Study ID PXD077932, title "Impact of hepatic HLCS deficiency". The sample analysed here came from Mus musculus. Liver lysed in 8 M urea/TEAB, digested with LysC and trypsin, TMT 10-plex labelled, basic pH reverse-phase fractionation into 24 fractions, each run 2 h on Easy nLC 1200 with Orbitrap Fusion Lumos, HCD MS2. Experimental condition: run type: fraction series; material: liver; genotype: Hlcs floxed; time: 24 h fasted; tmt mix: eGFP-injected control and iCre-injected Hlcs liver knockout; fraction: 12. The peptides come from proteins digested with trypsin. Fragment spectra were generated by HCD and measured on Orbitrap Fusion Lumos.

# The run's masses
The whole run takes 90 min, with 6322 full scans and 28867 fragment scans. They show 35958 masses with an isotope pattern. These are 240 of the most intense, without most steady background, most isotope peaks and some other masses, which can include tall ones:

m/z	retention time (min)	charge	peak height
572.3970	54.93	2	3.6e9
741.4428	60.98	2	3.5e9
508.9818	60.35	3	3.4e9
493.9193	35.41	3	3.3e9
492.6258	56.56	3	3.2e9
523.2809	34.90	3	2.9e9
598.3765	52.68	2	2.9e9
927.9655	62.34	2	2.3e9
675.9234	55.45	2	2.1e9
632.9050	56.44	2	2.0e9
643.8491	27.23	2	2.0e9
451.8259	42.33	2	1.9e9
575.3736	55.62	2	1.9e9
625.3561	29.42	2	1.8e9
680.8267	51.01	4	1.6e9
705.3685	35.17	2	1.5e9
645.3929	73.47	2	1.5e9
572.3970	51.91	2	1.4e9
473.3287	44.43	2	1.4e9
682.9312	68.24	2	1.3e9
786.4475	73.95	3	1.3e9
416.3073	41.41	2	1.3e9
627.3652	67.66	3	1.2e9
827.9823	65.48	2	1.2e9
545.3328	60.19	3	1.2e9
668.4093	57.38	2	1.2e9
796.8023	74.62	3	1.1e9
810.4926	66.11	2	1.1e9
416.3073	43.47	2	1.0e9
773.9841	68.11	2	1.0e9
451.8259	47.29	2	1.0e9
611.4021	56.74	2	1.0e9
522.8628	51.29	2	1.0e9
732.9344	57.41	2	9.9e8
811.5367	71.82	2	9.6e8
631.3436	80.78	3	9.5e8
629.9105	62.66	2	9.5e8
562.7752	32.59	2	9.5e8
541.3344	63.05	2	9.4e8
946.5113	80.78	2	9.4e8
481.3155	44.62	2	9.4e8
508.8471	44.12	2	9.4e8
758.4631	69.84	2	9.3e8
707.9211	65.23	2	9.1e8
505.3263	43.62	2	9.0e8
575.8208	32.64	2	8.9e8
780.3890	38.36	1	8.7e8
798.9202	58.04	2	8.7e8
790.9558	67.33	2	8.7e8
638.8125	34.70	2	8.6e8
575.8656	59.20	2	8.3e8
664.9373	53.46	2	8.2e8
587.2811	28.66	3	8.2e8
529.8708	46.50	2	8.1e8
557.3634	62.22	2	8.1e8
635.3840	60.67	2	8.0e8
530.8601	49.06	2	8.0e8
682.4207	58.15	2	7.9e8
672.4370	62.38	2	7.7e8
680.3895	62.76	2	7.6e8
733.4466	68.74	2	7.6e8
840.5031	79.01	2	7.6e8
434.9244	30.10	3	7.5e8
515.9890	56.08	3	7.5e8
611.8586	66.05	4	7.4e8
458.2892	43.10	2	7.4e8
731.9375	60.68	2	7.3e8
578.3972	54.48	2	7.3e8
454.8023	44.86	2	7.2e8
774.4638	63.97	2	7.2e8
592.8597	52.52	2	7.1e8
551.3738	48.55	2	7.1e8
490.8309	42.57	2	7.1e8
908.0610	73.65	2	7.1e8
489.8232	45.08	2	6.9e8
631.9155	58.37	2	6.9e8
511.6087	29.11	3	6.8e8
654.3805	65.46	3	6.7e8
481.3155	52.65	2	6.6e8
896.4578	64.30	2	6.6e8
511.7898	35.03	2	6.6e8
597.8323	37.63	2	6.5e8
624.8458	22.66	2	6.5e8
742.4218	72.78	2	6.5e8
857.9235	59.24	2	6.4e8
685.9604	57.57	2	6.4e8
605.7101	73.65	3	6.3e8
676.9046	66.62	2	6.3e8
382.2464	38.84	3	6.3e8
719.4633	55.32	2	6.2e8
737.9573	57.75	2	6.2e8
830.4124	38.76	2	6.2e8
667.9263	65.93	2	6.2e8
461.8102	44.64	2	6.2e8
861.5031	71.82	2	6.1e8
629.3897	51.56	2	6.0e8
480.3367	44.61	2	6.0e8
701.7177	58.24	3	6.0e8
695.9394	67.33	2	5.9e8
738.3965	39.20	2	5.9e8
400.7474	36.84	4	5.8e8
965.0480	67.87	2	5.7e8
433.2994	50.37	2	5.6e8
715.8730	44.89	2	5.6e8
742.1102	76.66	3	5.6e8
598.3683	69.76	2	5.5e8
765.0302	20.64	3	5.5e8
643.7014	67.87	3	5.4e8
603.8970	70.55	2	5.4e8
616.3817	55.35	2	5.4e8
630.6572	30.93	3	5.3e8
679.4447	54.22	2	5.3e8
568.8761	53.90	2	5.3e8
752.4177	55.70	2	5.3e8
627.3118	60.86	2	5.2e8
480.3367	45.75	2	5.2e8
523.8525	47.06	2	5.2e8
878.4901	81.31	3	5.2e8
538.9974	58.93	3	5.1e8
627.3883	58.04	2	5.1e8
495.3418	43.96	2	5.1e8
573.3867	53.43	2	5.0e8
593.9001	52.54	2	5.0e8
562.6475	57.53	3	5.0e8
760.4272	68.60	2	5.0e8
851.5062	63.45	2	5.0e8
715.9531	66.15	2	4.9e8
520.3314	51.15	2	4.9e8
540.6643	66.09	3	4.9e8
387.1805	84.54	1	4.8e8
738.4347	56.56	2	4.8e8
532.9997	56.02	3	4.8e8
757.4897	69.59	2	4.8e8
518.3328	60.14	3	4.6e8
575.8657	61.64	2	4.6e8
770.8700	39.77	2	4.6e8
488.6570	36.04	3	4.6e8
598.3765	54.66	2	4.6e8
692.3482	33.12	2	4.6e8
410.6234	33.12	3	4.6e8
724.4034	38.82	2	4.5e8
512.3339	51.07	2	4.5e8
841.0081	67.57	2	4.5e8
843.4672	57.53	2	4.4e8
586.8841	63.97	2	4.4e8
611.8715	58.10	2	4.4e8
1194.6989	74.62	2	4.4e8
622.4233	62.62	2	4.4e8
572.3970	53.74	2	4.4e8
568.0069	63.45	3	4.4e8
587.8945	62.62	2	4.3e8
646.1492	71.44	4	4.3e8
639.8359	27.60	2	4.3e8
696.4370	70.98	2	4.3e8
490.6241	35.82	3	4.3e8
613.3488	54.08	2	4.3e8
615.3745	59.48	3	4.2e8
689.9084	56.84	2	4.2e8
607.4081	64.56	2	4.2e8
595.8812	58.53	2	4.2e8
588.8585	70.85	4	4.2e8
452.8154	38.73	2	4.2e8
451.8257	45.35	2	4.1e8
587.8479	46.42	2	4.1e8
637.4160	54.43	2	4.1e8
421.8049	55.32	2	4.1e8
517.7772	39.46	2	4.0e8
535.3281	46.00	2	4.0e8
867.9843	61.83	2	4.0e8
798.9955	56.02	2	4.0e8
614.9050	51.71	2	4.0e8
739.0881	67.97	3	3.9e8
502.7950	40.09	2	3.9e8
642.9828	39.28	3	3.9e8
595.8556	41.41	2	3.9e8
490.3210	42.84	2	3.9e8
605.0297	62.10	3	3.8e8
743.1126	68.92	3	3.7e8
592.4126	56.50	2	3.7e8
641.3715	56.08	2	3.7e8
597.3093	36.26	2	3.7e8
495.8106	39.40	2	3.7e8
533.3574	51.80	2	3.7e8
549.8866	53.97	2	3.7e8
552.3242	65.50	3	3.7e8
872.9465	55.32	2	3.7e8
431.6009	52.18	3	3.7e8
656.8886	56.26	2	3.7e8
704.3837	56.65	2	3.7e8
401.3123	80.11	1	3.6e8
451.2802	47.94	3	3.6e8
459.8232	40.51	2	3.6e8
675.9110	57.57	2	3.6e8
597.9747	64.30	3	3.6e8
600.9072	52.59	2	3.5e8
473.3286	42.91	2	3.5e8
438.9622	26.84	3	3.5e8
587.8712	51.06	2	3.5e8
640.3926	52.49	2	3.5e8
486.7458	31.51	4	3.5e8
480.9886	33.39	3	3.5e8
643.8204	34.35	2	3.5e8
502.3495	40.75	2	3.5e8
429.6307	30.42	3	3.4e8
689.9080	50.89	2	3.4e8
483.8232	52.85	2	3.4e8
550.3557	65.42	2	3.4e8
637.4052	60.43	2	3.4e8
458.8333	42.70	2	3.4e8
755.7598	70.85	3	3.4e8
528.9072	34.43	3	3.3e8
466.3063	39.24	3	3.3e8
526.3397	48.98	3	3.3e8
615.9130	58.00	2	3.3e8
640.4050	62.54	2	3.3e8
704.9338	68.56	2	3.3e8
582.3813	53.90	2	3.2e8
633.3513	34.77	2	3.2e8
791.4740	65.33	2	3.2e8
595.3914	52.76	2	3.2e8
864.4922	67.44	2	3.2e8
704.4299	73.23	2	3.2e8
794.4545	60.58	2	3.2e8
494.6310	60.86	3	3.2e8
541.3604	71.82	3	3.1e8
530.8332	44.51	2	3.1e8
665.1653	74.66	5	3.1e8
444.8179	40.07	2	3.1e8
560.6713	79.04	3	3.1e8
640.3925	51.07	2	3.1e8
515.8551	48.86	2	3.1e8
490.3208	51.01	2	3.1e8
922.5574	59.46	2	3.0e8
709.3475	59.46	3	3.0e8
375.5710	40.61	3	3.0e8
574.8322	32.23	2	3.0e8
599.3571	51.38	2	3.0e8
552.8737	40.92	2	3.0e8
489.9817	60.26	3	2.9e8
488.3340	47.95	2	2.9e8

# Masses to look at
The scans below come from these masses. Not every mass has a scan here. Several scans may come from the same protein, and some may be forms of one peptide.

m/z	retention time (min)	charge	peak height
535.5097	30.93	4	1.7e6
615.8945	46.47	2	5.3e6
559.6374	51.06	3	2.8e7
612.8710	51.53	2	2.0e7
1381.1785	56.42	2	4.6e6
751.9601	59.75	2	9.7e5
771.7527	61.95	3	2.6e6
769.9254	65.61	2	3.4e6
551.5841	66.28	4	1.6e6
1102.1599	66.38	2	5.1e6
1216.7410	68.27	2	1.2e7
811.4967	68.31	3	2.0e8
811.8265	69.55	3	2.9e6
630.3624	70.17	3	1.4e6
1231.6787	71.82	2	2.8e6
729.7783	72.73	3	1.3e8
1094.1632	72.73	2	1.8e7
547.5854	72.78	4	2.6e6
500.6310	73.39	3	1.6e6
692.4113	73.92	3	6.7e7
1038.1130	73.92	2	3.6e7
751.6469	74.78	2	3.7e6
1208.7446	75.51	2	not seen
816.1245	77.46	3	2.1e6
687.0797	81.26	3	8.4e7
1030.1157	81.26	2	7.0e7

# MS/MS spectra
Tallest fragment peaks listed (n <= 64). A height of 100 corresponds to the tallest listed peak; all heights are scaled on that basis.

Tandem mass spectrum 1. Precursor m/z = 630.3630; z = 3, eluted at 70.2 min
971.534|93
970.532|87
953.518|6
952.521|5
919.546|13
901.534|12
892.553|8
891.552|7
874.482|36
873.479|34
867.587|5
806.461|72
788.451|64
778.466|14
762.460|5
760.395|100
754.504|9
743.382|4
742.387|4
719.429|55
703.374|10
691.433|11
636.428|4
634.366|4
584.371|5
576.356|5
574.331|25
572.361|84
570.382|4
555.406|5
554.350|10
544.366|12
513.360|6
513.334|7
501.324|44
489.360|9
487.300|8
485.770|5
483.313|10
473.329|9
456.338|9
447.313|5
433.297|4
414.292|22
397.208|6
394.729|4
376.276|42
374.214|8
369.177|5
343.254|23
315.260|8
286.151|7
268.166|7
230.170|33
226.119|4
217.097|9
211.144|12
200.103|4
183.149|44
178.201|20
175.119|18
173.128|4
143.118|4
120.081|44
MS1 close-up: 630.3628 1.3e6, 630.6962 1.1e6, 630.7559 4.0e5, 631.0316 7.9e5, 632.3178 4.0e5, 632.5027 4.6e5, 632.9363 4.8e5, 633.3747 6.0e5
Call: (tmt)-LASAFSLPIGESLAQR
ID confidence: confident, 99%
Fragment ions: y1 at 175.119, y3 at 374.214, y4 at 487.300, y5 at 574.331, y6 at 703.374, y7 at 760.395, y8 at 873.479, y9 at 970.532, y9++ at 485.770, b1 at 343.254, b2 at 414.292, b3 at 501.324, b4 at 572.361, b5 at 719.429, b6 at 806.461, b7 at 919.546, y2-NH3 at 286.151, y7-H2O at 742.387, y9-H2O at 952.521, b3-H2O at 483.313, b4-H2O at 554.350, b6-H2O at 788.451, b7-H2O at 901.534, a1 at 315.260, a3 at 473.329, a4 at 544.366, a5 at 691.433, a6 at 778.466, a7 at 891.552, internal LP-CO at 183.149, internal AQ at 200.103, internal LP at 211.144, internal PIG at 268.166, internal PIGE at 397.208, imm. F at 120.081, whole tag at 230.170, y8 isotope at 874.482, a7 isotope at 892.553, y9-H2O isotope at 953.518, y9 isotope at 971.534

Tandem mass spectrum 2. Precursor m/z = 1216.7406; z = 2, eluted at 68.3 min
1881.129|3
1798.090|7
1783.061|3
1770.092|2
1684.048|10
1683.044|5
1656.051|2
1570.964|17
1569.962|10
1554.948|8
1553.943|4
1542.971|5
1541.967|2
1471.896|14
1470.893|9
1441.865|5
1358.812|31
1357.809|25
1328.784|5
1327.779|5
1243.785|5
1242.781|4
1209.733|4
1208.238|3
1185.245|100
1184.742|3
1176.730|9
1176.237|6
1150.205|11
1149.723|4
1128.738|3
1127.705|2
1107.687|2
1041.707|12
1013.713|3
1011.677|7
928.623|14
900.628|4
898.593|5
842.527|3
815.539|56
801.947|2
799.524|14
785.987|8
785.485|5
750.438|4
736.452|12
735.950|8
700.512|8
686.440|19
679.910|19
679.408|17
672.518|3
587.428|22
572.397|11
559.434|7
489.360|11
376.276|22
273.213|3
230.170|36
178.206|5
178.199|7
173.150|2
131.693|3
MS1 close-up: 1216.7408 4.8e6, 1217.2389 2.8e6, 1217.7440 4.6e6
Call: (tmt)-K(tmt)LDILSNDLVINM(ox)LK(tmt)
ID confidence: confident, 99%
Fragment ions: y1 at 376.276, y2 at 489.360, y4 at 750.438, b1 at 587.428, b2 at 700.512, b3 at 815.539, b4 at 928.623, b5 at 1041.707, b6 at 1128.738, b7 at 1242.781, b8 at 1357.809, b8++ at 679.408, b9 at 1470.893, b9++ at 735.950, b10 at 1569.962, b10++ at 785.485, b11 at 1683.044, y3-CH4SO at 572.397, y4-CH4SO at 686.440, y5-CH4SO at 799.524, y6-CH4SO at 898.593, y7-CH4SO at 1011.677, y10-CH4SO at 1327.779, y12-CH4SO at 1553.943, a1 at 559.434, a2 at 672.518, a4 at 900.628, a5 at 1013.713, a10 at 1541.967, prec-CH4SO++ at 1184.742, prec-NH3++ at 1208.238, whole tag at 230.170, b8++ isotope at 679.910, b9++ isotope at 736.452, b10++ isotope at 785.987, b7 isotope at 1243.785, y10-CH4SO isotope at 1328.784, b8 isotope at 1358.812, b9 isotope at 1471.896, b10 isotope at 1570.964

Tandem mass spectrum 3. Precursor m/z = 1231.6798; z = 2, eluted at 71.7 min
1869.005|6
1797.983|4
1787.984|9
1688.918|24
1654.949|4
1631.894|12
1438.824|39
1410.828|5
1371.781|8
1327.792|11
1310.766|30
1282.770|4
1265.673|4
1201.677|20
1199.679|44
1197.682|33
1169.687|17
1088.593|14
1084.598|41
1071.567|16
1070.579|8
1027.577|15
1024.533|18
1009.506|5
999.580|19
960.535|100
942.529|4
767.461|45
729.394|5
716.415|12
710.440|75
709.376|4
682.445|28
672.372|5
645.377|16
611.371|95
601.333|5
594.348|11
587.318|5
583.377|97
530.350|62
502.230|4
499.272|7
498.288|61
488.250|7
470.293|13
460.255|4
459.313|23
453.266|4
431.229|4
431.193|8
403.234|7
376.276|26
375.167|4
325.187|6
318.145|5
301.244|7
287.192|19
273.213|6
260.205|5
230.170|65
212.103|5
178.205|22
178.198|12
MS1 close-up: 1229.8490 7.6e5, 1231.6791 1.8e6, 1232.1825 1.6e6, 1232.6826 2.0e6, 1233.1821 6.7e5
Call: (tmt)-GPNIVGPYGILQPFADAM(ox)K(tmt)
ID confidence: confident, 99%
Fragment ions: y1 at 376.276, y3 at 594.348, y4 at 709.376, y7 at 1024.533, y9 at 1265.673, y18++ at 1088.593, b1 at 287.192, b3 at 498.288, b4 at 611.371, b5 at 710.440, b6 at 767.461, b8 at 1027.577, b9 at 1084.598, b10 at 1197.682, b11 at 1310.766, b12 at 1438.824, b16 at 1869.005, y2-CH4SO at 459.313, y3-CH4SO at 530.350, y4-CH4SO at 645.377, y5-CH4SO at 716.415, y7-CH4SO at 960.535, y9-CH4SO at 1201.677, y11-CH4SO at 1371.781, y13-CH4SO at 1631.894, y14-CH4SO at 1688.918, y15-CH4SO at 1787.984, a3 at 470.293, a4 at 583.377, a5 at 682.445, a8 at 999.580, a10 at 1169.687, a11 at 1282.770, a12 at 1410.828, prec-CH4SO++ at 1199.679, internal PN at 212.103, internal GPY at 318.145, internal PNI at 325.187, internal GPYG at 375.167, internal PFAD at 431.193, internal PYGI at 431.229, internal PFADA at 502.230, internal PYGILQ at 672.372, whole tag at 230.170

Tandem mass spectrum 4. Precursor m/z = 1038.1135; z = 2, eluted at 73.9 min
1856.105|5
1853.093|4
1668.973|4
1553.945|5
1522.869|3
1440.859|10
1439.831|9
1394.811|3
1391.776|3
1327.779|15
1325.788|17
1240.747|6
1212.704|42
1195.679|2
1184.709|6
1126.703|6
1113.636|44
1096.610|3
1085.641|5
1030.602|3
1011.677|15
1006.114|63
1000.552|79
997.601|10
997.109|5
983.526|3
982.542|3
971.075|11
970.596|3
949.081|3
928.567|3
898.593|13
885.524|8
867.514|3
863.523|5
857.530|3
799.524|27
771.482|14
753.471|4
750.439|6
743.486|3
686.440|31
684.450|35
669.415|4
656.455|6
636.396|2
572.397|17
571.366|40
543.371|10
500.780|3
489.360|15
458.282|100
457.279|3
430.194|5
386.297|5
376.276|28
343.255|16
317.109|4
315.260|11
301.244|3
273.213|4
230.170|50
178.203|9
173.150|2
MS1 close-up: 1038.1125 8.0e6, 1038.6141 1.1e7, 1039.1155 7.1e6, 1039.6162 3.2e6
Relative to scan 2, the neutral mass is about 357.25 Da lighter. Recurring here: that scan's y1, y2 and y4. Shifted by that mass: that scan's b2 to 343.255 (b1 here), b3 to 458.282 (b2 here), b4 to 571.366 (b3 here), b5 to 684.450 (b4 here), b6 to 771.482 (b5 here).
Call: (tmt)-LDILSNDLVINM(ox)LK(tmt)
ID confidence: confident, 99%
Fragment ions: y1 at 376.276, y2 at 489.360, y3 at 636.396, y4 at 750.439, y5 at 863.523, y10 at 1391.776, b1 at 343.255, b2 at 458.282, b3 at 571.366, b4 at 684.450, b5 at 771.482, b6 at 885.524, b7 at 1000.552, b8 at 1113.636, b9 at 1212.704, b10 at 1325.788, b11 at 1439.831, y3-CH4SO at 572.397, y4-CH4SO at 686.440, y5-CH4SO at 799.524, y6-CH4SO at 898.593, y7-CH4SO at 1011.677, y8-CH4SO at 1126.703, y9-CH4SO at 1240.747, y10-CH4SO at 1327.779, y11-CH4SO at 1440.859, y12-CH4SO at 1553.945, y13-CH4SO at 1668.973, b5-H2O at 753.471, b6-H2O at 867.514, b7-H2O at 982.542, b7-NH3 at 983.526, b8-NH3 at 1096.610, b9-NH3 at 1195.679, b12-CH4SO at 1522.869, a1 at 315.260, a3 at 543.371, a4 at 656.455, a5 at 743.486, a6 at 857.530, a8 at 1085.641, a9 at 1184.709, prec-CH4SO++ at 1006.114, internal SND at 317.109, internal LSND at 430.194, whole tag at 230.170

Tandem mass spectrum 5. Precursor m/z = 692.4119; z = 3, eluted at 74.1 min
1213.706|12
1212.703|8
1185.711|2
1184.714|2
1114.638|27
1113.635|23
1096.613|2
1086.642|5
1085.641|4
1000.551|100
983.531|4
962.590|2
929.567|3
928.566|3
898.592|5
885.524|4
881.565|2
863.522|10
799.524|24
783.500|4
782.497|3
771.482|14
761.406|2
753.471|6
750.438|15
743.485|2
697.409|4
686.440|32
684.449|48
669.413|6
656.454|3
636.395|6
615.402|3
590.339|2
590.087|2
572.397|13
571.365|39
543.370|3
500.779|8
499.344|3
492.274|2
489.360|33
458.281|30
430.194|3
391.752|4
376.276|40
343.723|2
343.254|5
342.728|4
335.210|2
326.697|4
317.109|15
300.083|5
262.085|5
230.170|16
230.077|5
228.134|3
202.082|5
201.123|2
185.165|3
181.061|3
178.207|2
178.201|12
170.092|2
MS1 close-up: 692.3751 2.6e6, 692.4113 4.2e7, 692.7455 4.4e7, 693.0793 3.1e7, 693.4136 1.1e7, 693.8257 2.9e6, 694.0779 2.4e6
The same neutral mass as scan 4, at another charge and at about the same time. Shared peaks include scan 4's b7, b8, b9, y1, y2, y3, y4 and y5.
Call: (tmt)-LDILSNDLVINM(ox)LK(tmt)
ID confidence: confident, 99%
Fragment ions: y1 at 376.276, y2 at 489.360, y3 at 636.395, y4 at 750.438, y5 at 863.522, y6 at 962.590, b1 at 343.254, b2 at 458.281, b3 at 571.365, b4 at 684.449, b5 at 771.482, b6 at 885.524, b7 at 1000.551, b8 at 1113.635, b9 at 1212.703, y3-CH4SO at 572.397, y4-CH4SO at 686.440, y5-CH4SO at 799.524, y6-CH4SO at 898.592, b5-H2O at 753.471, b7-NH3 at 983.531, b8-NH3 at 1096.613, a3 at 543.370, a4 at 656.454, a5 at 743.485, a8 at 1085.641, a9 at 1184.714, internal LS at 201.123, internal SN at 202.082, internal IN at 228.134, internal ND at 230.077, internal NM(ox) at 262.085, internal SND at 317.109, internal LSND at 430.194, whole tag at 230.170, a8 isotope at 1086.642, b8 isotope at 1114.638, a9 isotope at 1185.711, b9 isotope at 1213.706

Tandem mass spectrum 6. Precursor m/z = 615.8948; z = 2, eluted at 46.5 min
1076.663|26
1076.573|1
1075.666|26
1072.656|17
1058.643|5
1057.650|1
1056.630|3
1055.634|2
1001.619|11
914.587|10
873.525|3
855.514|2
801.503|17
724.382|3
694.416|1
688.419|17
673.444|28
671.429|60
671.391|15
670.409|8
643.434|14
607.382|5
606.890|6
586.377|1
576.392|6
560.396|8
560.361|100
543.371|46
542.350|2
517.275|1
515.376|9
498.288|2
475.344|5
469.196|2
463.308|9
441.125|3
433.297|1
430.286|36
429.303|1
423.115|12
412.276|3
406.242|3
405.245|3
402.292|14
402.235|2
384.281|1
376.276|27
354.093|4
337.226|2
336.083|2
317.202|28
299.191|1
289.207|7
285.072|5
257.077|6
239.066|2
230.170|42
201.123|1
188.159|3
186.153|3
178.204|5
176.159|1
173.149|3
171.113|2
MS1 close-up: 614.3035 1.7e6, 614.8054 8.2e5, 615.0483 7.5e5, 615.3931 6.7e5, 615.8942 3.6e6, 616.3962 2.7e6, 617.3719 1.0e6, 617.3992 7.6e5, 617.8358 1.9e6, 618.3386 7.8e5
Call: (tmt)-SLLQPSK(tmt)
ID confidence: confident, 99%
Fragment ions: y1 at 376.276, y2 at 463.308, y3 at 560.361, y4 at 688.419, y5 at 801.503, y6 at 914.587, b1 at 317.202, b2 at 430.286, b3 at 543.371, b4 at 671.429, b6 at 855.514, y3-H2O at 542.350, y4-H2O at 670.409, y4-NH3 at 671.391, b2-H2O at 412.276, a1 at 289.207, a2 at 402.292, a3 at 515.376, a4 at 643.434, prec-H2O++ at 606.890, prec-NH3++ at 607.382, whole tag at 230.170

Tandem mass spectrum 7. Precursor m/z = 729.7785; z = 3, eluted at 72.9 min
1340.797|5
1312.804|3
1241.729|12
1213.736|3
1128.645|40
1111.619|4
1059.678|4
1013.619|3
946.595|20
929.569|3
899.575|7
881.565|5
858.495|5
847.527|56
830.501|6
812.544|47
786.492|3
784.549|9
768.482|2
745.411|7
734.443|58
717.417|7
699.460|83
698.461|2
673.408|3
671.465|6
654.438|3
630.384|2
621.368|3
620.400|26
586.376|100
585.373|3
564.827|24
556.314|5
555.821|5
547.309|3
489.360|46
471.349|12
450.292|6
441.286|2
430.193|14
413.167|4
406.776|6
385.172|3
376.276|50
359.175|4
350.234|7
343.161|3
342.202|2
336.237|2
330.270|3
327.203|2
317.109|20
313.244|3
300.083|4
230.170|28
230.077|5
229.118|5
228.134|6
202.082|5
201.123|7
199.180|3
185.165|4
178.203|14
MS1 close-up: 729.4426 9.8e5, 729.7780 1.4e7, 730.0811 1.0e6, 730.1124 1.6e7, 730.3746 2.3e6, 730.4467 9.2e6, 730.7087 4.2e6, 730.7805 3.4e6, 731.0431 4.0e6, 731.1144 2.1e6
Call: K(tmt)LDILSNDLVINMLK(tmt)
ID confidence: fairly confident, 90%
Competing matches: (tmt)-KLDILSNDLVINMLK(tmt) (doubtful, 10%)
The peaks do not settle the modification site.
Fragment ions for the first candidate: y1 at 376.276, y2 at 489.360, y3 at 620.400, y4 at 734.443, y5 at 847.527, y6 at 946.595, y7 at 1059.678, b2 at 471.349, b3 at 586.376, b4 at 699.460, b4++ at 350.234, b5 at 812.544, b5++ at 406.776, b6 at 899.575, b6++ at 450.292, b7 at 1013.619, b8 at 1128.645, b8++ at 564.827, b9 at 1241.729, b9++ at 621.368, b10 at 1340.797, y4-NH3 at 717.417, y5-NH3 at 830.501, y6-NH3 at 929.569, b6-H2O at 881.565, b6-H2O++ at 441.286, b8-NH3 at 1111.619, b8-H2O++ at 555.821, b8-NH3++ at 556.314, a1 at 330.270, a4 at 671.465, a5 at 784.549, a9 at 1213.736, a10 at 1312.804, internal LS at 201.123, internal SN at 202.082, internal IN at 228.134, internal LD at 229.118, internal ND at 230.077, internal SND at 317.109, internal VIN at 327.203, internal LDI at 342.202, internal NDL at 343.161, internal INM at 359.175, internal LSND at 430.193, whole tag at 230.170

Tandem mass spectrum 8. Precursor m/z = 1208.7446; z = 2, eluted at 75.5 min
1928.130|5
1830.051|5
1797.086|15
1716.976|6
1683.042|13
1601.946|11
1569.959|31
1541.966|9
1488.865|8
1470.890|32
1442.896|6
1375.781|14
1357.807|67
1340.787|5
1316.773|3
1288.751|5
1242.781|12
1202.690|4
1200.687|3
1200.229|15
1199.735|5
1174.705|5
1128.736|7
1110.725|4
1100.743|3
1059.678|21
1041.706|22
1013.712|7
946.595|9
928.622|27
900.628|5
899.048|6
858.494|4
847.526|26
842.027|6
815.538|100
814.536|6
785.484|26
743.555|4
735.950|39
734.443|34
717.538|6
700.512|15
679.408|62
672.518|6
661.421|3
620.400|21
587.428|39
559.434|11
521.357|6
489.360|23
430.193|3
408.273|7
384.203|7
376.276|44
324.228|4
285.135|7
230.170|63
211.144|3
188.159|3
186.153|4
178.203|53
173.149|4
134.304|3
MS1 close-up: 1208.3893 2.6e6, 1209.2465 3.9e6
Relative to scan 7, the neutral mass is about 229.16 Da heavier. Shared peaks include scan 7's y1, y2, y3, y4, y5, y6 and y7. Moved by the same mass: scan 7's b2 to 700.512, b3 to 815.538, b4 to 928.622, b5 to 1041.706, b6 to 1128.736.
Call: (tmt)-K(tmt)LDILSNDLVINMLK(tmt)
ID confidence: confident, 99%
Fragment ions: y1 at 376.276, y2 at 489.360, y3 at 620.400, y4 at 734.443, y5 at 847.526, y6 at 946.595, y7 at 1059.678, y8 at 1174.705, y9 at 1288.751, y10 at 1375.781, y11 at 1488.865, y12 at 1601.946, y13 at 1716.976, y14 at 1830.051, b1 at 587.428, b2 at 700.512, b3 at 815.538, b4 at 928.622, b5 at 1041.706, b6 at 1128.736, b7 at 1242.781, b8 at 1357.807, b8++ at 679.408, b9 at 1470.890, b9++ at 735.950, b10 at 1569.959, b10++ at 785.484, b11 at 1683.042, b11++ at 842.027, b12 at 1797.086, b12++ at 899.048, b13 at 1928.130, b6-H2O at 1110.725, b8-NH3 at 1340.787, a1 at 559.434, a2 at 672.518, a4 at 900.628, a5 at 1013.712, a6 at 1100.743, a9 at 1442.896, a10 at 1541.966, prec-H2O++ at 1199.735, prec-NH3++ at 1200.229, internal LSND at 430.193, whole tag at 230.170

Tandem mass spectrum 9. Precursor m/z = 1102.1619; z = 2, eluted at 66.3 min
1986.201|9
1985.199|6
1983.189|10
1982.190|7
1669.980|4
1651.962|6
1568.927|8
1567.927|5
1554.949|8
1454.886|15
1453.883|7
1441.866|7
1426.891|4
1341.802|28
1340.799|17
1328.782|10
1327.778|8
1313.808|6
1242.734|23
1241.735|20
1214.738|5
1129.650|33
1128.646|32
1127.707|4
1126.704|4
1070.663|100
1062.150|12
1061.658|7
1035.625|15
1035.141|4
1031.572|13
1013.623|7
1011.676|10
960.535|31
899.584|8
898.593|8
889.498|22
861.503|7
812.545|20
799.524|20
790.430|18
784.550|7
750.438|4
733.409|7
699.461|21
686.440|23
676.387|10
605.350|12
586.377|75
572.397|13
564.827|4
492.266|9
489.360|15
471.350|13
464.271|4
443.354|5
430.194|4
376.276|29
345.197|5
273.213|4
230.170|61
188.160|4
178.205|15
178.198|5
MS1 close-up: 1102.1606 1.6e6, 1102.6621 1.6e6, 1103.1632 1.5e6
Relative to scan 2, the neutral mass is about 229.16 Da lighter. The peaks in common include that scan's y1, y2 and y4. Shifted by that mass: scan 2's b2 to 471.350, b3 to 586.377, b4 to 699.461, b5 to 812.545, b6 to 899.584.
Call: K(tmt)LDILSNDLVINM(ox)LK(tmt)
ID confidence: confident, 98%
Fragment ions: y1 at 376.276, y2 at 489.360, y4 at 750.438, b2 at 471.350, b3 at 586.377, b4 at 699.461, b5 at 812.545, b6 at 899.584, b7 at 1013.623, b8 at 1128.646, b8++ at 564.827, b9 at 1241.735, b10 at 1340.799, b11 at 1453.883, b12 at 1567.927, y3-CH4SO at 572.397, y4-CH4SO at 686.440, y4-NH3 at 733.409, y5-CH4SO at 799.524, y6-CH4SO at 898.593, y7-CH4SO at 1011.676, y8-CH4SO at 1126.704, y10-CH4SO at 1327.778, a2 at 443.354, a5 at 784.550, internal LSND at 430.194, whole tag at 230.170, y8-CH4SO isotope at 1127.707, b8 isotope at 1129.650, b9 isotope at 1242.734, y10-CH4SO isotope at 1328.782, b10 isotope at 1341.802, b12 isotope at 1568.927

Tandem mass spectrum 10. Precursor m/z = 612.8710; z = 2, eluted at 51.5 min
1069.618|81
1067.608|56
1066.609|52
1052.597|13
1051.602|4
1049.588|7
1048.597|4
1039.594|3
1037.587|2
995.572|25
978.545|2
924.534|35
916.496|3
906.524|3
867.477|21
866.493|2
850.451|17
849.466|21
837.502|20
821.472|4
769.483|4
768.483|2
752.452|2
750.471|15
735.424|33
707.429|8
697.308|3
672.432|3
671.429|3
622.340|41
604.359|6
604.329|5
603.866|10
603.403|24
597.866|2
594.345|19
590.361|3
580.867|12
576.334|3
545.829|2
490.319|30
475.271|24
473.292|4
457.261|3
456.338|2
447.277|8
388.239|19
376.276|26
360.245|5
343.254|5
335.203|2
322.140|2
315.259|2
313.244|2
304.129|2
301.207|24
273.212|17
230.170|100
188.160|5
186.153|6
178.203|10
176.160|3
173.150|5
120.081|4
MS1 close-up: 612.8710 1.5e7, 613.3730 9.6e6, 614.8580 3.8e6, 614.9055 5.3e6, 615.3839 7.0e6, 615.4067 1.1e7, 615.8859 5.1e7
Call: (tmt)-ASSFLNK(tmt)
ID confidence: confident, 99%
Fragment ions: y1 at 376.276, y2 at 490.319, y3 at 603.403, y4 at 750.471, y5 at 837.502, y6 at 924.534, b1 at 301.207, b2 at 388.239, b3 at 475.271, b4 at 622.340, b5 at 735.424, b6 at 849.466, y2-NH3 at 473.292, y6-H2O at 906.524, b3-H2O at 457.261, b4-H2O at 604.329, a1 at 273.212, a2 at 360.245, a3 at 447.277, a4 at 594.345, a5 at 707.429, a6 at 821.472, prec-H2O++ at 603.866, prec-NH3++ at 604.359, internal SSF-H2O at 304.129, internal SSF at 322.140, imm. F at 120.081, whole tag at 230.170

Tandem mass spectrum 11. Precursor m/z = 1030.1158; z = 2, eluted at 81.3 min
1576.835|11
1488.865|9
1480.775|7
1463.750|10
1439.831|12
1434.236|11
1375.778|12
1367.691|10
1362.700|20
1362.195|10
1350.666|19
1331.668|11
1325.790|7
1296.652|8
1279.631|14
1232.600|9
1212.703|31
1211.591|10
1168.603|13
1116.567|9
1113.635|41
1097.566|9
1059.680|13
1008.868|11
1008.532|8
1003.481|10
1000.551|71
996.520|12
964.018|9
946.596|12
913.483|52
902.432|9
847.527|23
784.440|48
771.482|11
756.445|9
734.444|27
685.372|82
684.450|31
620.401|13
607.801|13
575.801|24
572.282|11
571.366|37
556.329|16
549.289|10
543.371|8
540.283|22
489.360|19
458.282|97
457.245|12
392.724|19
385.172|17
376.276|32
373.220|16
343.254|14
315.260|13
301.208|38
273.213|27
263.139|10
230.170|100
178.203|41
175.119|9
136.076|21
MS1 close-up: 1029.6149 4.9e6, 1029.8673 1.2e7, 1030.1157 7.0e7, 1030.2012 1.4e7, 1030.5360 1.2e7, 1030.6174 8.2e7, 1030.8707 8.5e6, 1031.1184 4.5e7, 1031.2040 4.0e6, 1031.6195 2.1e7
Compared with scan 4, the neutral mass is about 16.00 Da lighter. Recurring here: scan 4's b5, b7, b8, b9, b10, b11, y1 and y2. Shifted by that mass: scan 4's y3 to 620.401, y4 to 734.444, y5 to 847.527, y10 to 1375.778.
Call: (tmt)-LDILSNDLVINMLK(tmt)
ID confidence: confident, 99%
Fragment ions: y1 at 376.276, y2 at 489.360, y3 at 620.401, y4 at 734.444, y5 at 847.527, y6 at 946.596, y7 at 1059.680, y10 at 1375.778, y11 at 1488.865, b1 at 343.254, b2 at 458.282, b3 at 571.366, b4 at 684.450, b5 at 771.482, b7 at 1000.551, b8 at 1113.635, b9 at 1212.703, b10 at 1325.790, b11 at 1439.831, a1 at 315.260, a3 at 543.371, whole tag at 230.170

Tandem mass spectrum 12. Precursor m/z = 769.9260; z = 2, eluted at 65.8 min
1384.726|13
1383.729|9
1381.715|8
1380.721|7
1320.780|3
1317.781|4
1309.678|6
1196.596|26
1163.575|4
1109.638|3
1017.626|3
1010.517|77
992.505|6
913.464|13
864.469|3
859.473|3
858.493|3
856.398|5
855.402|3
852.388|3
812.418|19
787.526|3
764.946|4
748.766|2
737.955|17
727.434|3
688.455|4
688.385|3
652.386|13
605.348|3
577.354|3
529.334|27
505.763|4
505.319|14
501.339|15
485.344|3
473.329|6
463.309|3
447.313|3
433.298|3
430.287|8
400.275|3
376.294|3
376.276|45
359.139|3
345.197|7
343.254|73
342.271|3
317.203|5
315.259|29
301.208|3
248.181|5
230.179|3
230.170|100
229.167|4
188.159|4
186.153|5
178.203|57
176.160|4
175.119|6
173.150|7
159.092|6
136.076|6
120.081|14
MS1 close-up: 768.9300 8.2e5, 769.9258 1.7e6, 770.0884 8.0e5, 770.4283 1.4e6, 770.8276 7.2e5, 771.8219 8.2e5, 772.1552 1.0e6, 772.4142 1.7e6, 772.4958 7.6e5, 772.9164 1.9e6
Call: (tmt)-LWPTC(cam)FEK(tmt)
ID confidence: confident, 99%
Fragment ions: y1 at 376.276, y2 at 505.319, y3 at 652.386, y4 at 812.418, y5 at 913.464, y6 at 1010.517, y6++ at 505.763, y7 at 1196.596, b1 at 343.254, b2 at 529.334, b4 at 727.434, b7 at 1163.575, y6-H2O at 992.505, a1 at 315.259, a2 at 501.339, internal PTC(cam) at 359.139, imm. F at 120.081, imm. W at 159.092, whole tag at 230.170

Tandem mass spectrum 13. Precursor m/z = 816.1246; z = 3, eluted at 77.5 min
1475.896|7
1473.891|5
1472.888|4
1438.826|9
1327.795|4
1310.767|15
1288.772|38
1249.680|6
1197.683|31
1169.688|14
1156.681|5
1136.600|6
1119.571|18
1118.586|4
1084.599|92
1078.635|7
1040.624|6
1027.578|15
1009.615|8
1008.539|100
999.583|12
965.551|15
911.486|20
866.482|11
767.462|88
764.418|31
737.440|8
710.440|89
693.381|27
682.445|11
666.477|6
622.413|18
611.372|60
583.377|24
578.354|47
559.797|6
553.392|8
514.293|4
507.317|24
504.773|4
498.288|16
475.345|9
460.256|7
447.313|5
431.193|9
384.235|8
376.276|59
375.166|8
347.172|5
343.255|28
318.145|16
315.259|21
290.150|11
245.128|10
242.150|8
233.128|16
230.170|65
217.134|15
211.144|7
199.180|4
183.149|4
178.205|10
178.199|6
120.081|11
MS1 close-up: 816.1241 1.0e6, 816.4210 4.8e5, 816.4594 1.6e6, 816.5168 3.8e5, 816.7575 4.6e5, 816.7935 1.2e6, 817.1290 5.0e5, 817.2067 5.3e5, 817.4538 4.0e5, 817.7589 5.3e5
Against scan 3, this peptide measures about 15.99 Da lighter. Shared peaks include that scan's b5, b6, b8, b9, b10, b11, b12 and y1. Moved by the same mass: that scan's y3 to 578.354, y4 to 693.381, y7 to 1008.539, y9 to 1249.680.
Call: (tmt)-GPNIVGPYGILQPFADAMK(tmt)
ID confidence: confident, 99%
Fragment ions: y1 at 376.276, y2 at 507.317, y3 at 578.354, y4 at 693.381, y5 at 764.418, y6 at 911.486, y7 at 1008.539, y7++ at 504.773, y8 at 1136.600, y9 at 1249.680, b3 at 498.288, b4 at 611.372, b5 at 710.440, b6 at 767.462, b8 at 1027.578, b9 at 1084.599, b10 at 1197.683, b11 at 1310.767, b12 at 1438.826, y8-H2O at 1118.586, y8-NH3 at 1119.571, y8-H2O++ at 559.797, a4 at 583.377, a5 at 682.445, a8 at 999.583, a10 at 1169.688, internal PF-CO at 217.134, internal LQ at 242.150, internal PF at 245.128, internal GPY at 318.145, internal GPYG at 375.166, internal PFAD at 431.193, imm. F at 120.081, whole tag at 230.170
Probably mixed in: (tmt)-LPLIVEDFVK(tmt), charge 2, m/z 816.01; its peaks: y2 at 475.345, b3 at 553.392, y3 at 622.413, b4 at 666.477, y4 at 737.440, y5 at 866.482, y6 at 965.551, b7 at 1009.615, y7 at 1078.635, b8 at 1156.681, y9 at 1288.772

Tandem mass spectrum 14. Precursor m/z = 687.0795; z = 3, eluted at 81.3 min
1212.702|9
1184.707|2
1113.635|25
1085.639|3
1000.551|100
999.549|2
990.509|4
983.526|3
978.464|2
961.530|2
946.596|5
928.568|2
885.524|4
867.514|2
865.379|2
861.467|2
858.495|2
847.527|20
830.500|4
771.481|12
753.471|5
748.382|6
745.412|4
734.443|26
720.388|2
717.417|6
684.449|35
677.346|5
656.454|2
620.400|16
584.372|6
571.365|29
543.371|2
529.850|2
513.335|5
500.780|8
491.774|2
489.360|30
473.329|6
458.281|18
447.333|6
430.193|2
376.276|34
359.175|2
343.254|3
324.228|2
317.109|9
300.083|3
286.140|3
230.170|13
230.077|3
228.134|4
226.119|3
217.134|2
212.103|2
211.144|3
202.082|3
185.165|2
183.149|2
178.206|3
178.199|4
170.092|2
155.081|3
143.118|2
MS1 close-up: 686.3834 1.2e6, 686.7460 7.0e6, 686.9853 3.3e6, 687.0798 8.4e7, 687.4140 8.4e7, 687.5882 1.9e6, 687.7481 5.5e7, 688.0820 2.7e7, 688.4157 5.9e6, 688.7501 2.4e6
Same neutral mass as scan 11, at another charge and at about the same time. Shared peaks include scan 11's b8, b9, y1, y2, y3, y4, y5 and y6.
Call: (tmt)-LDILSNDLVINMLK(tmt)
ID confidence: confident, 99%
Fragment ions: y1 at 376.276, y2 at 489.360, y3 at 620.400, y4 at 734.443, y5 at 847.527, y6 at 946.596, b1 at 343.254, b2 at 458.281, b3 at 571.365, b4 at 684.449, b5 at 771.481, b6 at 885.524, b7 at 1000.551, b8 at 1113.635, b9 at 1212.702, y4-NH3 at 717.417, y5-NH3 at 830.500, b5-H2O at 753.471, b6-H2O at 867.514, b7-NH3 at 983.526, a3 at 543.371, a4 at 656.454, a8 at 1085.639, a9 at 1184.707, internal SN at 202.082, internal IN at 228.134, internal ND at 230.077, internal SND at 317.109, internal INM at 359.175, internal LSND at 430.193, whole tag at 230.170

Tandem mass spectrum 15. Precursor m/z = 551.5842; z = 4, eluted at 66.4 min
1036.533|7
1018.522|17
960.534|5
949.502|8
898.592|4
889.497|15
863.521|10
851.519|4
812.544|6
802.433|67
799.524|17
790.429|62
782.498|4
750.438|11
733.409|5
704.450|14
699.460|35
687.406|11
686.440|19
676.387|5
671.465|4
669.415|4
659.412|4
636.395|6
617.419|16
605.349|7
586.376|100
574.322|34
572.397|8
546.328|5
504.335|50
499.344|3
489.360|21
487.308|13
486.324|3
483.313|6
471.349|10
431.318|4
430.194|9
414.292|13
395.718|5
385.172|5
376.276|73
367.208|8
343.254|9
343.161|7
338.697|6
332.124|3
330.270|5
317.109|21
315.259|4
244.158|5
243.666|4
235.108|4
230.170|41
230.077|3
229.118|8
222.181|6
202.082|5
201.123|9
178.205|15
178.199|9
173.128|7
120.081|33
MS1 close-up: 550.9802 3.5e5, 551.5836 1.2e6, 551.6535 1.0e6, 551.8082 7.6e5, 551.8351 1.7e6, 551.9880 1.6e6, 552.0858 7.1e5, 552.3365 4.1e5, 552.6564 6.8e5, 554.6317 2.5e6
Same neutral mass as scan 9, in a different charge state and at about the same time. Recurring here: scan 9's b2, b3, b4, b5, y1, y2 and y4.
Call: K(tmt)LDILSNDLVINM(ox)LK(tmt)
ID confidence: fairly confident, 90%
Competing matches: (tmt)-KLDILSNDLVINM(ox)LK(tmt) (doubtful, 10%)
The peaks do not settle the modification site.
Fragment ions for the first candidate: y1 at 376.276, y2 at 489.360, y3 at 636.395, y4 at 750.438, y5 at 863.521, b2 at 471.349, b3 at 586.376, b4 at 699.460, b5 at 812.544, y3-CH4SO at 572.397, y4-CH4SO at 686.440, y4-NH3 at 733.409, y4-NH3++ at 367.208, y5-CH4SO at 799.524, y6-CH4SO at 898.592, a1 at 330.270, a4 at 671.465, internal SND at 317.109, internal NDL at 343.161, internal LSND at 430.194, whole tag at 230.170

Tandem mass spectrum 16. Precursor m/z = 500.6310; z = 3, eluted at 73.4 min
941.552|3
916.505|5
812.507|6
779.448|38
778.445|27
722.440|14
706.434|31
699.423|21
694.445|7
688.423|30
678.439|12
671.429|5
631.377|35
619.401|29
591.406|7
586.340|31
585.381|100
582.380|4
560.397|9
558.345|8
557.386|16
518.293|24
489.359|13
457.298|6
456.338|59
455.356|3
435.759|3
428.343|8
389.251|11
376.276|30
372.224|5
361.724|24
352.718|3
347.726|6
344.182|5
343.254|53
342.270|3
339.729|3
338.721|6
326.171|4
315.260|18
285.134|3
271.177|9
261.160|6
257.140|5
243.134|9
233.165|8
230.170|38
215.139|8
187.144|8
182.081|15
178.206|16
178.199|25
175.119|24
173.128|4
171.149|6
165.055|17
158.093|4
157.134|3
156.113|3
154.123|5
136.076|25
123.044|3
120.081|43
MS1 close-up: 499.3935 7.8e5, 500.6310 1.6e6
Call: (tmt)-ILEHFLETIR
ID confidence: confident, 99%
Fragment ions: y1 at 175.119, y3 at 389.251, y4 at 518.293, y5 at 631.377, y6 at 778.445, b1 at 343.254, b2 at 456.338, b3 at 585.381, b4 at 722.440, b4++ at 361.724, y1-NH3 at 158.093, y2-NH3 at 271.177, y3-NH3 at 372.224, b4-H2O++ at 352.718, a1 at 315.260, a2 at 428.343, a3 at 557.386, a4 at 694.445, internal TI-CO at 187.144, internal TI at 215.139, internal FL-CO at 233.165, internal LE at 243.134, internal HF-CO at 257.140, internal FL at 261.160, internal HF at 285.134, internal LET-H2O at 326.171, internal LET at 344.182, imm. F at 120.081, whole tag at 230.170

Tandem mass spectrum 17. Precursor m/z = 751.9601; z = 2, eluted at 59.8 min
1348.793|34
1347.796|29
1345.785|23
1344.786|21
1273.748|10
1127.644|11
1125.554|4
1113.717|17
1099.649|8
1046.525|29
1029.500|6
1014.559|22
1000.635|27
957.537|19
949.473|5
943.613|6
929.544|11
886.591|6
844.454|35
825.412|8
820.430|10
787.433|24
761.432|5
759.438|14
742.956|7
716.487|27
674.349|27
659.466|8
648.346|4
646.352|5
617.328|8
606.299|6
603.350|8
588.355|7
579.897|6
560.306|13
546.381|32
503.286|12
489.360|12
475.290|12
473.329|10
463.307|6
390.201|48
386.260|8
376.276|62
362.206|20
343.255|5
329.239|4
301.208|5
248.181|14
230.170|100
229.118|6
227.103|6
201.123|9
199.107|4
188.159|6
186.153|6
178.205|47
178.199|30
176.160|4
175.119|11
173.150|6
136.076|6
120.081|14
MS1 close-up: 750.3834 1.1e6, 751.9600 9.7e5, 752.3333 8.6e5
Call: (tmt)-C(cam)IGGGIGIGIK(tmt)
ID confidence: confident, 99%
Fragment ions: y1 at 376.276, y2 at 489.360, y3 at 546.381, y4 at 659.466, y5 at 716.487, y7 at 886.591, y8 at 943.613, y9 at 1000.635, y10 at 1113.717, b1 at 390.201, b2 at 503.286, b3 at 560.306, b4 at 617.328, b5 at 674.349, b6 at 787.433, b7 at 844.454, b8 at 957.537, b9 at 1014.559, b10 at 1127.644, a1 at 362.206, a2 at 475.290, a5 at 646.352, a6 at 759.438, a8 at 929.544, a10 at 1099.649, prec-H2O++ at 742.956, whole tag at 230.170

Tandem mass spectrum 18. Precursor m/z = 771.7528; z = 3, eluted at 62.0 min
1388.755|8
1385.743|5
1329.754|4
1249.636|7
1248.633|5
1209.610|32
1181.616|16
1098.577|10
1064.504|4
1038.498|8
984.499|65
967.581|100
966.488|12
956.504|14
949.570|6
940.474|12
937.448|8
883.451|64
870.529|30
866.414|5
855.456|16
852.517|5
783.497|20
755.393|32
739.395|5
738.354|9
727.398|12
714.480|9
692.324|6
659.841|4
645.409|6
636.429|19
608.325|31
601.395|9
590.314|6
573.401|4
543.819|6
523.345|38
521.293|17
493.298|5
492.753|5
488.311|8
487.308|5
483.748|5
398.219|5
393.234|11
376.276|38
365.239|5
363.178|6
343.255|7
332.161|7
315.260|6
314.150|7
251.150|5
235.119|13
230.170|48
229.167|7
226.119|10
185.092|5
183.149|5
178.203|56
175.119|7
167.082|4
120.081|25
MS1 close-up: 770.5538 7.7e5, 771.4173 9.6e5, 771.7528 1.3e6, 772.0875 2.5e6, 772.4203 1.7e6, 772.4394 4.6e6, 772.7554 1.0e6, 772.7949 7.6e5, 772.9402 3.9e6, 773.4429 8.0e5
Call: (tmt)-YQSFQTPQHPSFLFK(tmt)
ID confidence: confident, 99%
Fragment ions: y1 at 376.276, y2 at 523.345, y3 at 636.429, y4 at 783.497, y5 at 870.529, y6 at 967.581, y9 at 1329.754, b1 at 393.234, b2 at 521.293, b3 at 608.325, b4 at 755.393, b5 at 883.451, b6 at 984.499, b8 at 1209.610, y5-H2O at 852.517, y6-H2O at 949.570, y7-H2O++ at 543.819, b3-H2O at 590.314, b6-H2O at 966.488, a1 at 365.239, a2 at 493.298, a4 at 727.398, a5 at 855.456, a6 at 956.504, a8 at 1181.616, internal PS-H2O at 167.082, internal PS at 185.092, internal PQ at 226.119, internal HP at 235.119, internal PSF-H2O at 314.150, internal PSF at 332.161, internal PQH at 363.178, imm. F at 120.081, whole tag at 230.170

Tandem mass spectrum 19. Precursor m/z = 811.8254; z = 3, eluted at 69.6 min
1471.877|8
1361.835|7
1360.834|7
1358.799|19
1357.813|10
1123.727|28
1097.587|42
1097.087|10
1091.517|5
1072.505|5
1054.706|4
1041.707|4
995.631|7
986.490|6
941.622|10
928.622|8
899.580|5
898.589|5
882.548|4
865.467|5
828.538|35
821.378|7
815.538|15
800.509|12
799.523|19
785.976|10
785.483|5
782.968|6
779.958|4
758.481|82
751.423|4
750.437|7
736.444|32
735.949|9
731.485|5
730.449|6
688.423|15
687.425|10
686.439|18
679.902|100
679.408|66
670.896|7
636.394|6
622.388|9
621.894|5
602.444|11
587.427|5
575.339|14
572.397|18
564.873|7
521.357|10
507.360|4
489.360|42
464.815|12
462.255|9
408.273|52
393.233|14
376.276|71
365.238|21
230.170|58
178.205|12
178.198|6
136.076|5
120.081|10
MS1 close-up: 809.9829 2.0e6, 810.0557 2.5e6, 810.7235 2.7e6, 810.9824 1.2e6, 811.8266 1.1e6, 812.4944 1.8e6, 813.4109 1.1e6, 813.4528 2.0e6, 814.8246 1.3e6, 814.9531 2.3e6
Against scan 2, the neutral mass is about 0.99 Da heavier. The peaks in common include scan 2's b1, b3, b4, b5, y1, y2 and y4. Shifted by that mass, divided by the ion's charge: scan 2's b8 to 1358.799, b8++ to 679.902, b9 to 1471.877, b9++ to 736.444, b10++ to 785.976.
Call: (tmt)-K(tmt)LDILSN(deam)DLVINM(ox)LK(tmt)
ID confidence: fairly confident, 95%
Fragment ions: y1 at 376.276, y2 at 489.360, y3 at 636.394, y4 at 750.437, b1 at 587.427, b3 at 815.538, b3++ at 408.273, b4 at 928.622, b4++ at 464.815, b5 at 1041.707, b5++ at 521.357, b6++ at 564.873, b7++ at 622.388, b8 at 1358.799, b8++ at 679.902, b9 at 1471.877, b9++ at 736.444, b10++ at 785.976, y3-CH4SO at 572.397, y4-CH4SO at 686.439, y5-CH4SO at 799.523, y6-CH4SO at 898.589, b8-H2O++ at 670.896, whole tag at 230.170

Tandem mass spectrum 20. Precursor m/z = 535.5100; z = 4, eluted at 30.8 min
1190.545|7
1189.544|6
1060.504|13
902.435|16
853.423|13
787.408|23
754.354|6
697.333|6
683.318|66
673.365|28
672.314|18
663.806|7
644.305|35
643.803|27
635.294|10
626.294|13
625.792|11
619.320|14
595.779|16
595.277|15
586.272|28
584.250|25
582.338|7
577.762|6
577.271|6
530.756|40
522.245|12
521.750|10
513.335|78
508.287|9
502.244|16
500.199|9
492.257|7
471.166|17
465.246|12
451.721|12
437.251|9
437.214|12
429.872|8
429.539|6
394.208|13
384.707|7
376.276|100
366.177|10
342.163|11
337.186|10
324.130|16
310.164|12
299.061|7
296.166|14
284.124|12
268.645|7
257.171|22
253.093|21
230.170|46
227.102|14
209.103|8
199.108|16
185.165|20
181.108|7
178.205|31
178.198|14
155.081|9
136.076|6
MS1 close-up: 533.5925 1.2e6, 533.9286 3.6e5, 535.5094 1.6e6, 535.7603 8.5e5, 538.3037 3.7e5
Call: VLDHAM(ox)IGPEGTDNC(cam)HK(tmt)
ID confidence: confident, 99%
Fragment ions: y1 at 376.276, y2 at 513.335, y2++ at 257.171, y3 at 673.365, y3++ at 337.186, y4 at 787.408, y4++ at 394.208, y5 at 902.435, y5++ at 451.721, y6++ at 502.244, y7 at 1060.504, y7++ at 530.756, y8 at 1189.544, y8++ at 595.277, y9++ at 643.803, y9+++ at 429.539, y10++ at 672.314, b4 at 465.246, b5++ at 268.645, b6 at 683.318, b6++ at 342.163, b8 at 853.423, y7-H2O++ at 521.750, y7-NH3++ at 522.245, y8-H2O++ at 586.272, y9-NH3++ at 635.294, y10-NH3++ at 663.806, b6-CH4SO at 619.320, a2 at 185.165, a4 at 437.251, internal GP at 155.081, internal HA-CO at 181.108, internal PE-CO at 199.108, internal HA at 209.103, internal PE at 227.102, internal DH at 253.093, internal GPE at 284.124, internal DHA at 324.130, internal LDH at 366.177, internal LDHA at 437.214, internal DHAM(ox) at 471.166, internal PEGTD at 500.199, whole tag at 230.170, y9+++ isotope at 429.872, y8++ isotope at 595.779, y9++ isotope at 644.305, y8 isotope at 1190.545

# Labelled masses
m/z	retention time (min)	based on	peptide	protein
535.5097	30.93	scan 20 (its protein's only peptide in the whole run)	VLDHAM(ox)IGPEGTDNC(cam)HK(tmt)	Ctnnbl1 (rests on one peptide)
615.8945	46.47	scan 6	(tmt)-SLLQPSK(tmt)	C8a
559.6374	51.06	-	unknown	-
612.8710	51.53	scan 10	(tmt)-ASSFLNK(tmt)	C8a
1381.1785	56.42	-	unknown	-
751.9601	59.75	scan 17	(tmt)-C(cam)IGGGIGIGIK(tmt)	C8a
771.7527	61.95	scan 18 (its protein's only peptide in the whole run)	(tmt)-YQSFQTPQHPSFLFK(tmt)	Lgals3bp (rests on one peptide)
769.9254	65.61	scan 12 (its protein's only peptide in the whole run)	(tmt)-LWPTC(cam)FEK(tmt)	Akr1b8 (rests on one peptide)
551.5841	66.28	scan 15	K(tmt)LDILSNDLVINM(ox)LK(tmt) (site uncertain)	Fbp1
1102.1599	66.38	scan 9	K(tmt)LDILSNDLVINM(ox)LK(tmt)	Fbp1
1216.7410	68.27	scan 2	(tmt)-K(tmt)LDILSNDLVINM(ox)LK(tmt)	Fbp1
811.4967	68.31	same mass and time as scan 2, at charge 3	(tmt)-K(tmt)LDILSNDLVINM(ox)LK(tmt)	Fbp1
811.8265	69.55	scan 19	(tmt)-K(tmt)LDILSN(deam)DLVINM(ox)LK(tmt)	Fbp1
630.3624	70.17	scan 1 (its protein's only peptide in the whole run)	(tmt)-LASAFSLPIGESLAQR	Ptcd3 (rests on one peptide)
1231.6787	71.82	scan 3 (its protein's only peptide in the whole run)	(tmt)-GPNIVGPYGILQPFADAM(ox)K(tmt)	Mtnd1 (rests on one peptide)
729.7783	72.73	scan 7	K(tmt)LDILSNDLVINMLK(tmt) (site uncertain)	Fbp1
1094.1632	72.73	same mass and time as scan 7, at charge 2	K(tmt)LDILSNDLVINMLK(tmt) (site uncertain)	Fbp1
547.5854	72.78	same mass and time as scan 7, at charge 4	K(tmt)LDILSNDLVINMLK(tmt) (site uncertain)	Fbp1
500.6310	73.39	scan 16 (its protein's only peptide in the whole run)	(tmt)-ILEHFLETIR	Rapgef4 (rests on one peptide)
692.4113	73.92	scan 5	(tmt)-LDILSNDLVINM(ox)LK(tmt)	Fbp1
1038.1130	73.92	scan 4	(tmt)-LDILSNDLVINM(ox)LK(tmt)	Fbp1
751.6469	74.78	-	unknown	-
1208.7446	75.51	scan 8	(tmt)-K(tmt)LDILSNDLVINMLK(tmt)	Fbp1
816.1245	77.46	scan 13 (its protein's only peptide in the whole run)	(tmt)-GPNIVGPYGILQPFADAMK(tmt)	Mtnd1 (rests on one peptide)
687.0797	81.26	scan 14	(tmt)-LDILSNDLVINMLK(tmt)	Fbp1
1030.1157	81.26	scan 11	(tmt)-LDILSNDLVINMLK(tmt)	Fbp1

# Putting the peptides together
- Scans 2, 4, 5, 7, 8, 9, 11, 14, 15 and 19: 2 peptides of Fructose-1,6-bisphosphatase 1 (Fbp1, Q9QXD6). These scans cover residues 73-87 of its 338 residues.
- Scans 6, 10 and 17: 3 peptides of Complement component C8 alpha chain (C8a, Q8K182). These scans cover residues 62-68, 272-278 and 375-385 of its 587 residues.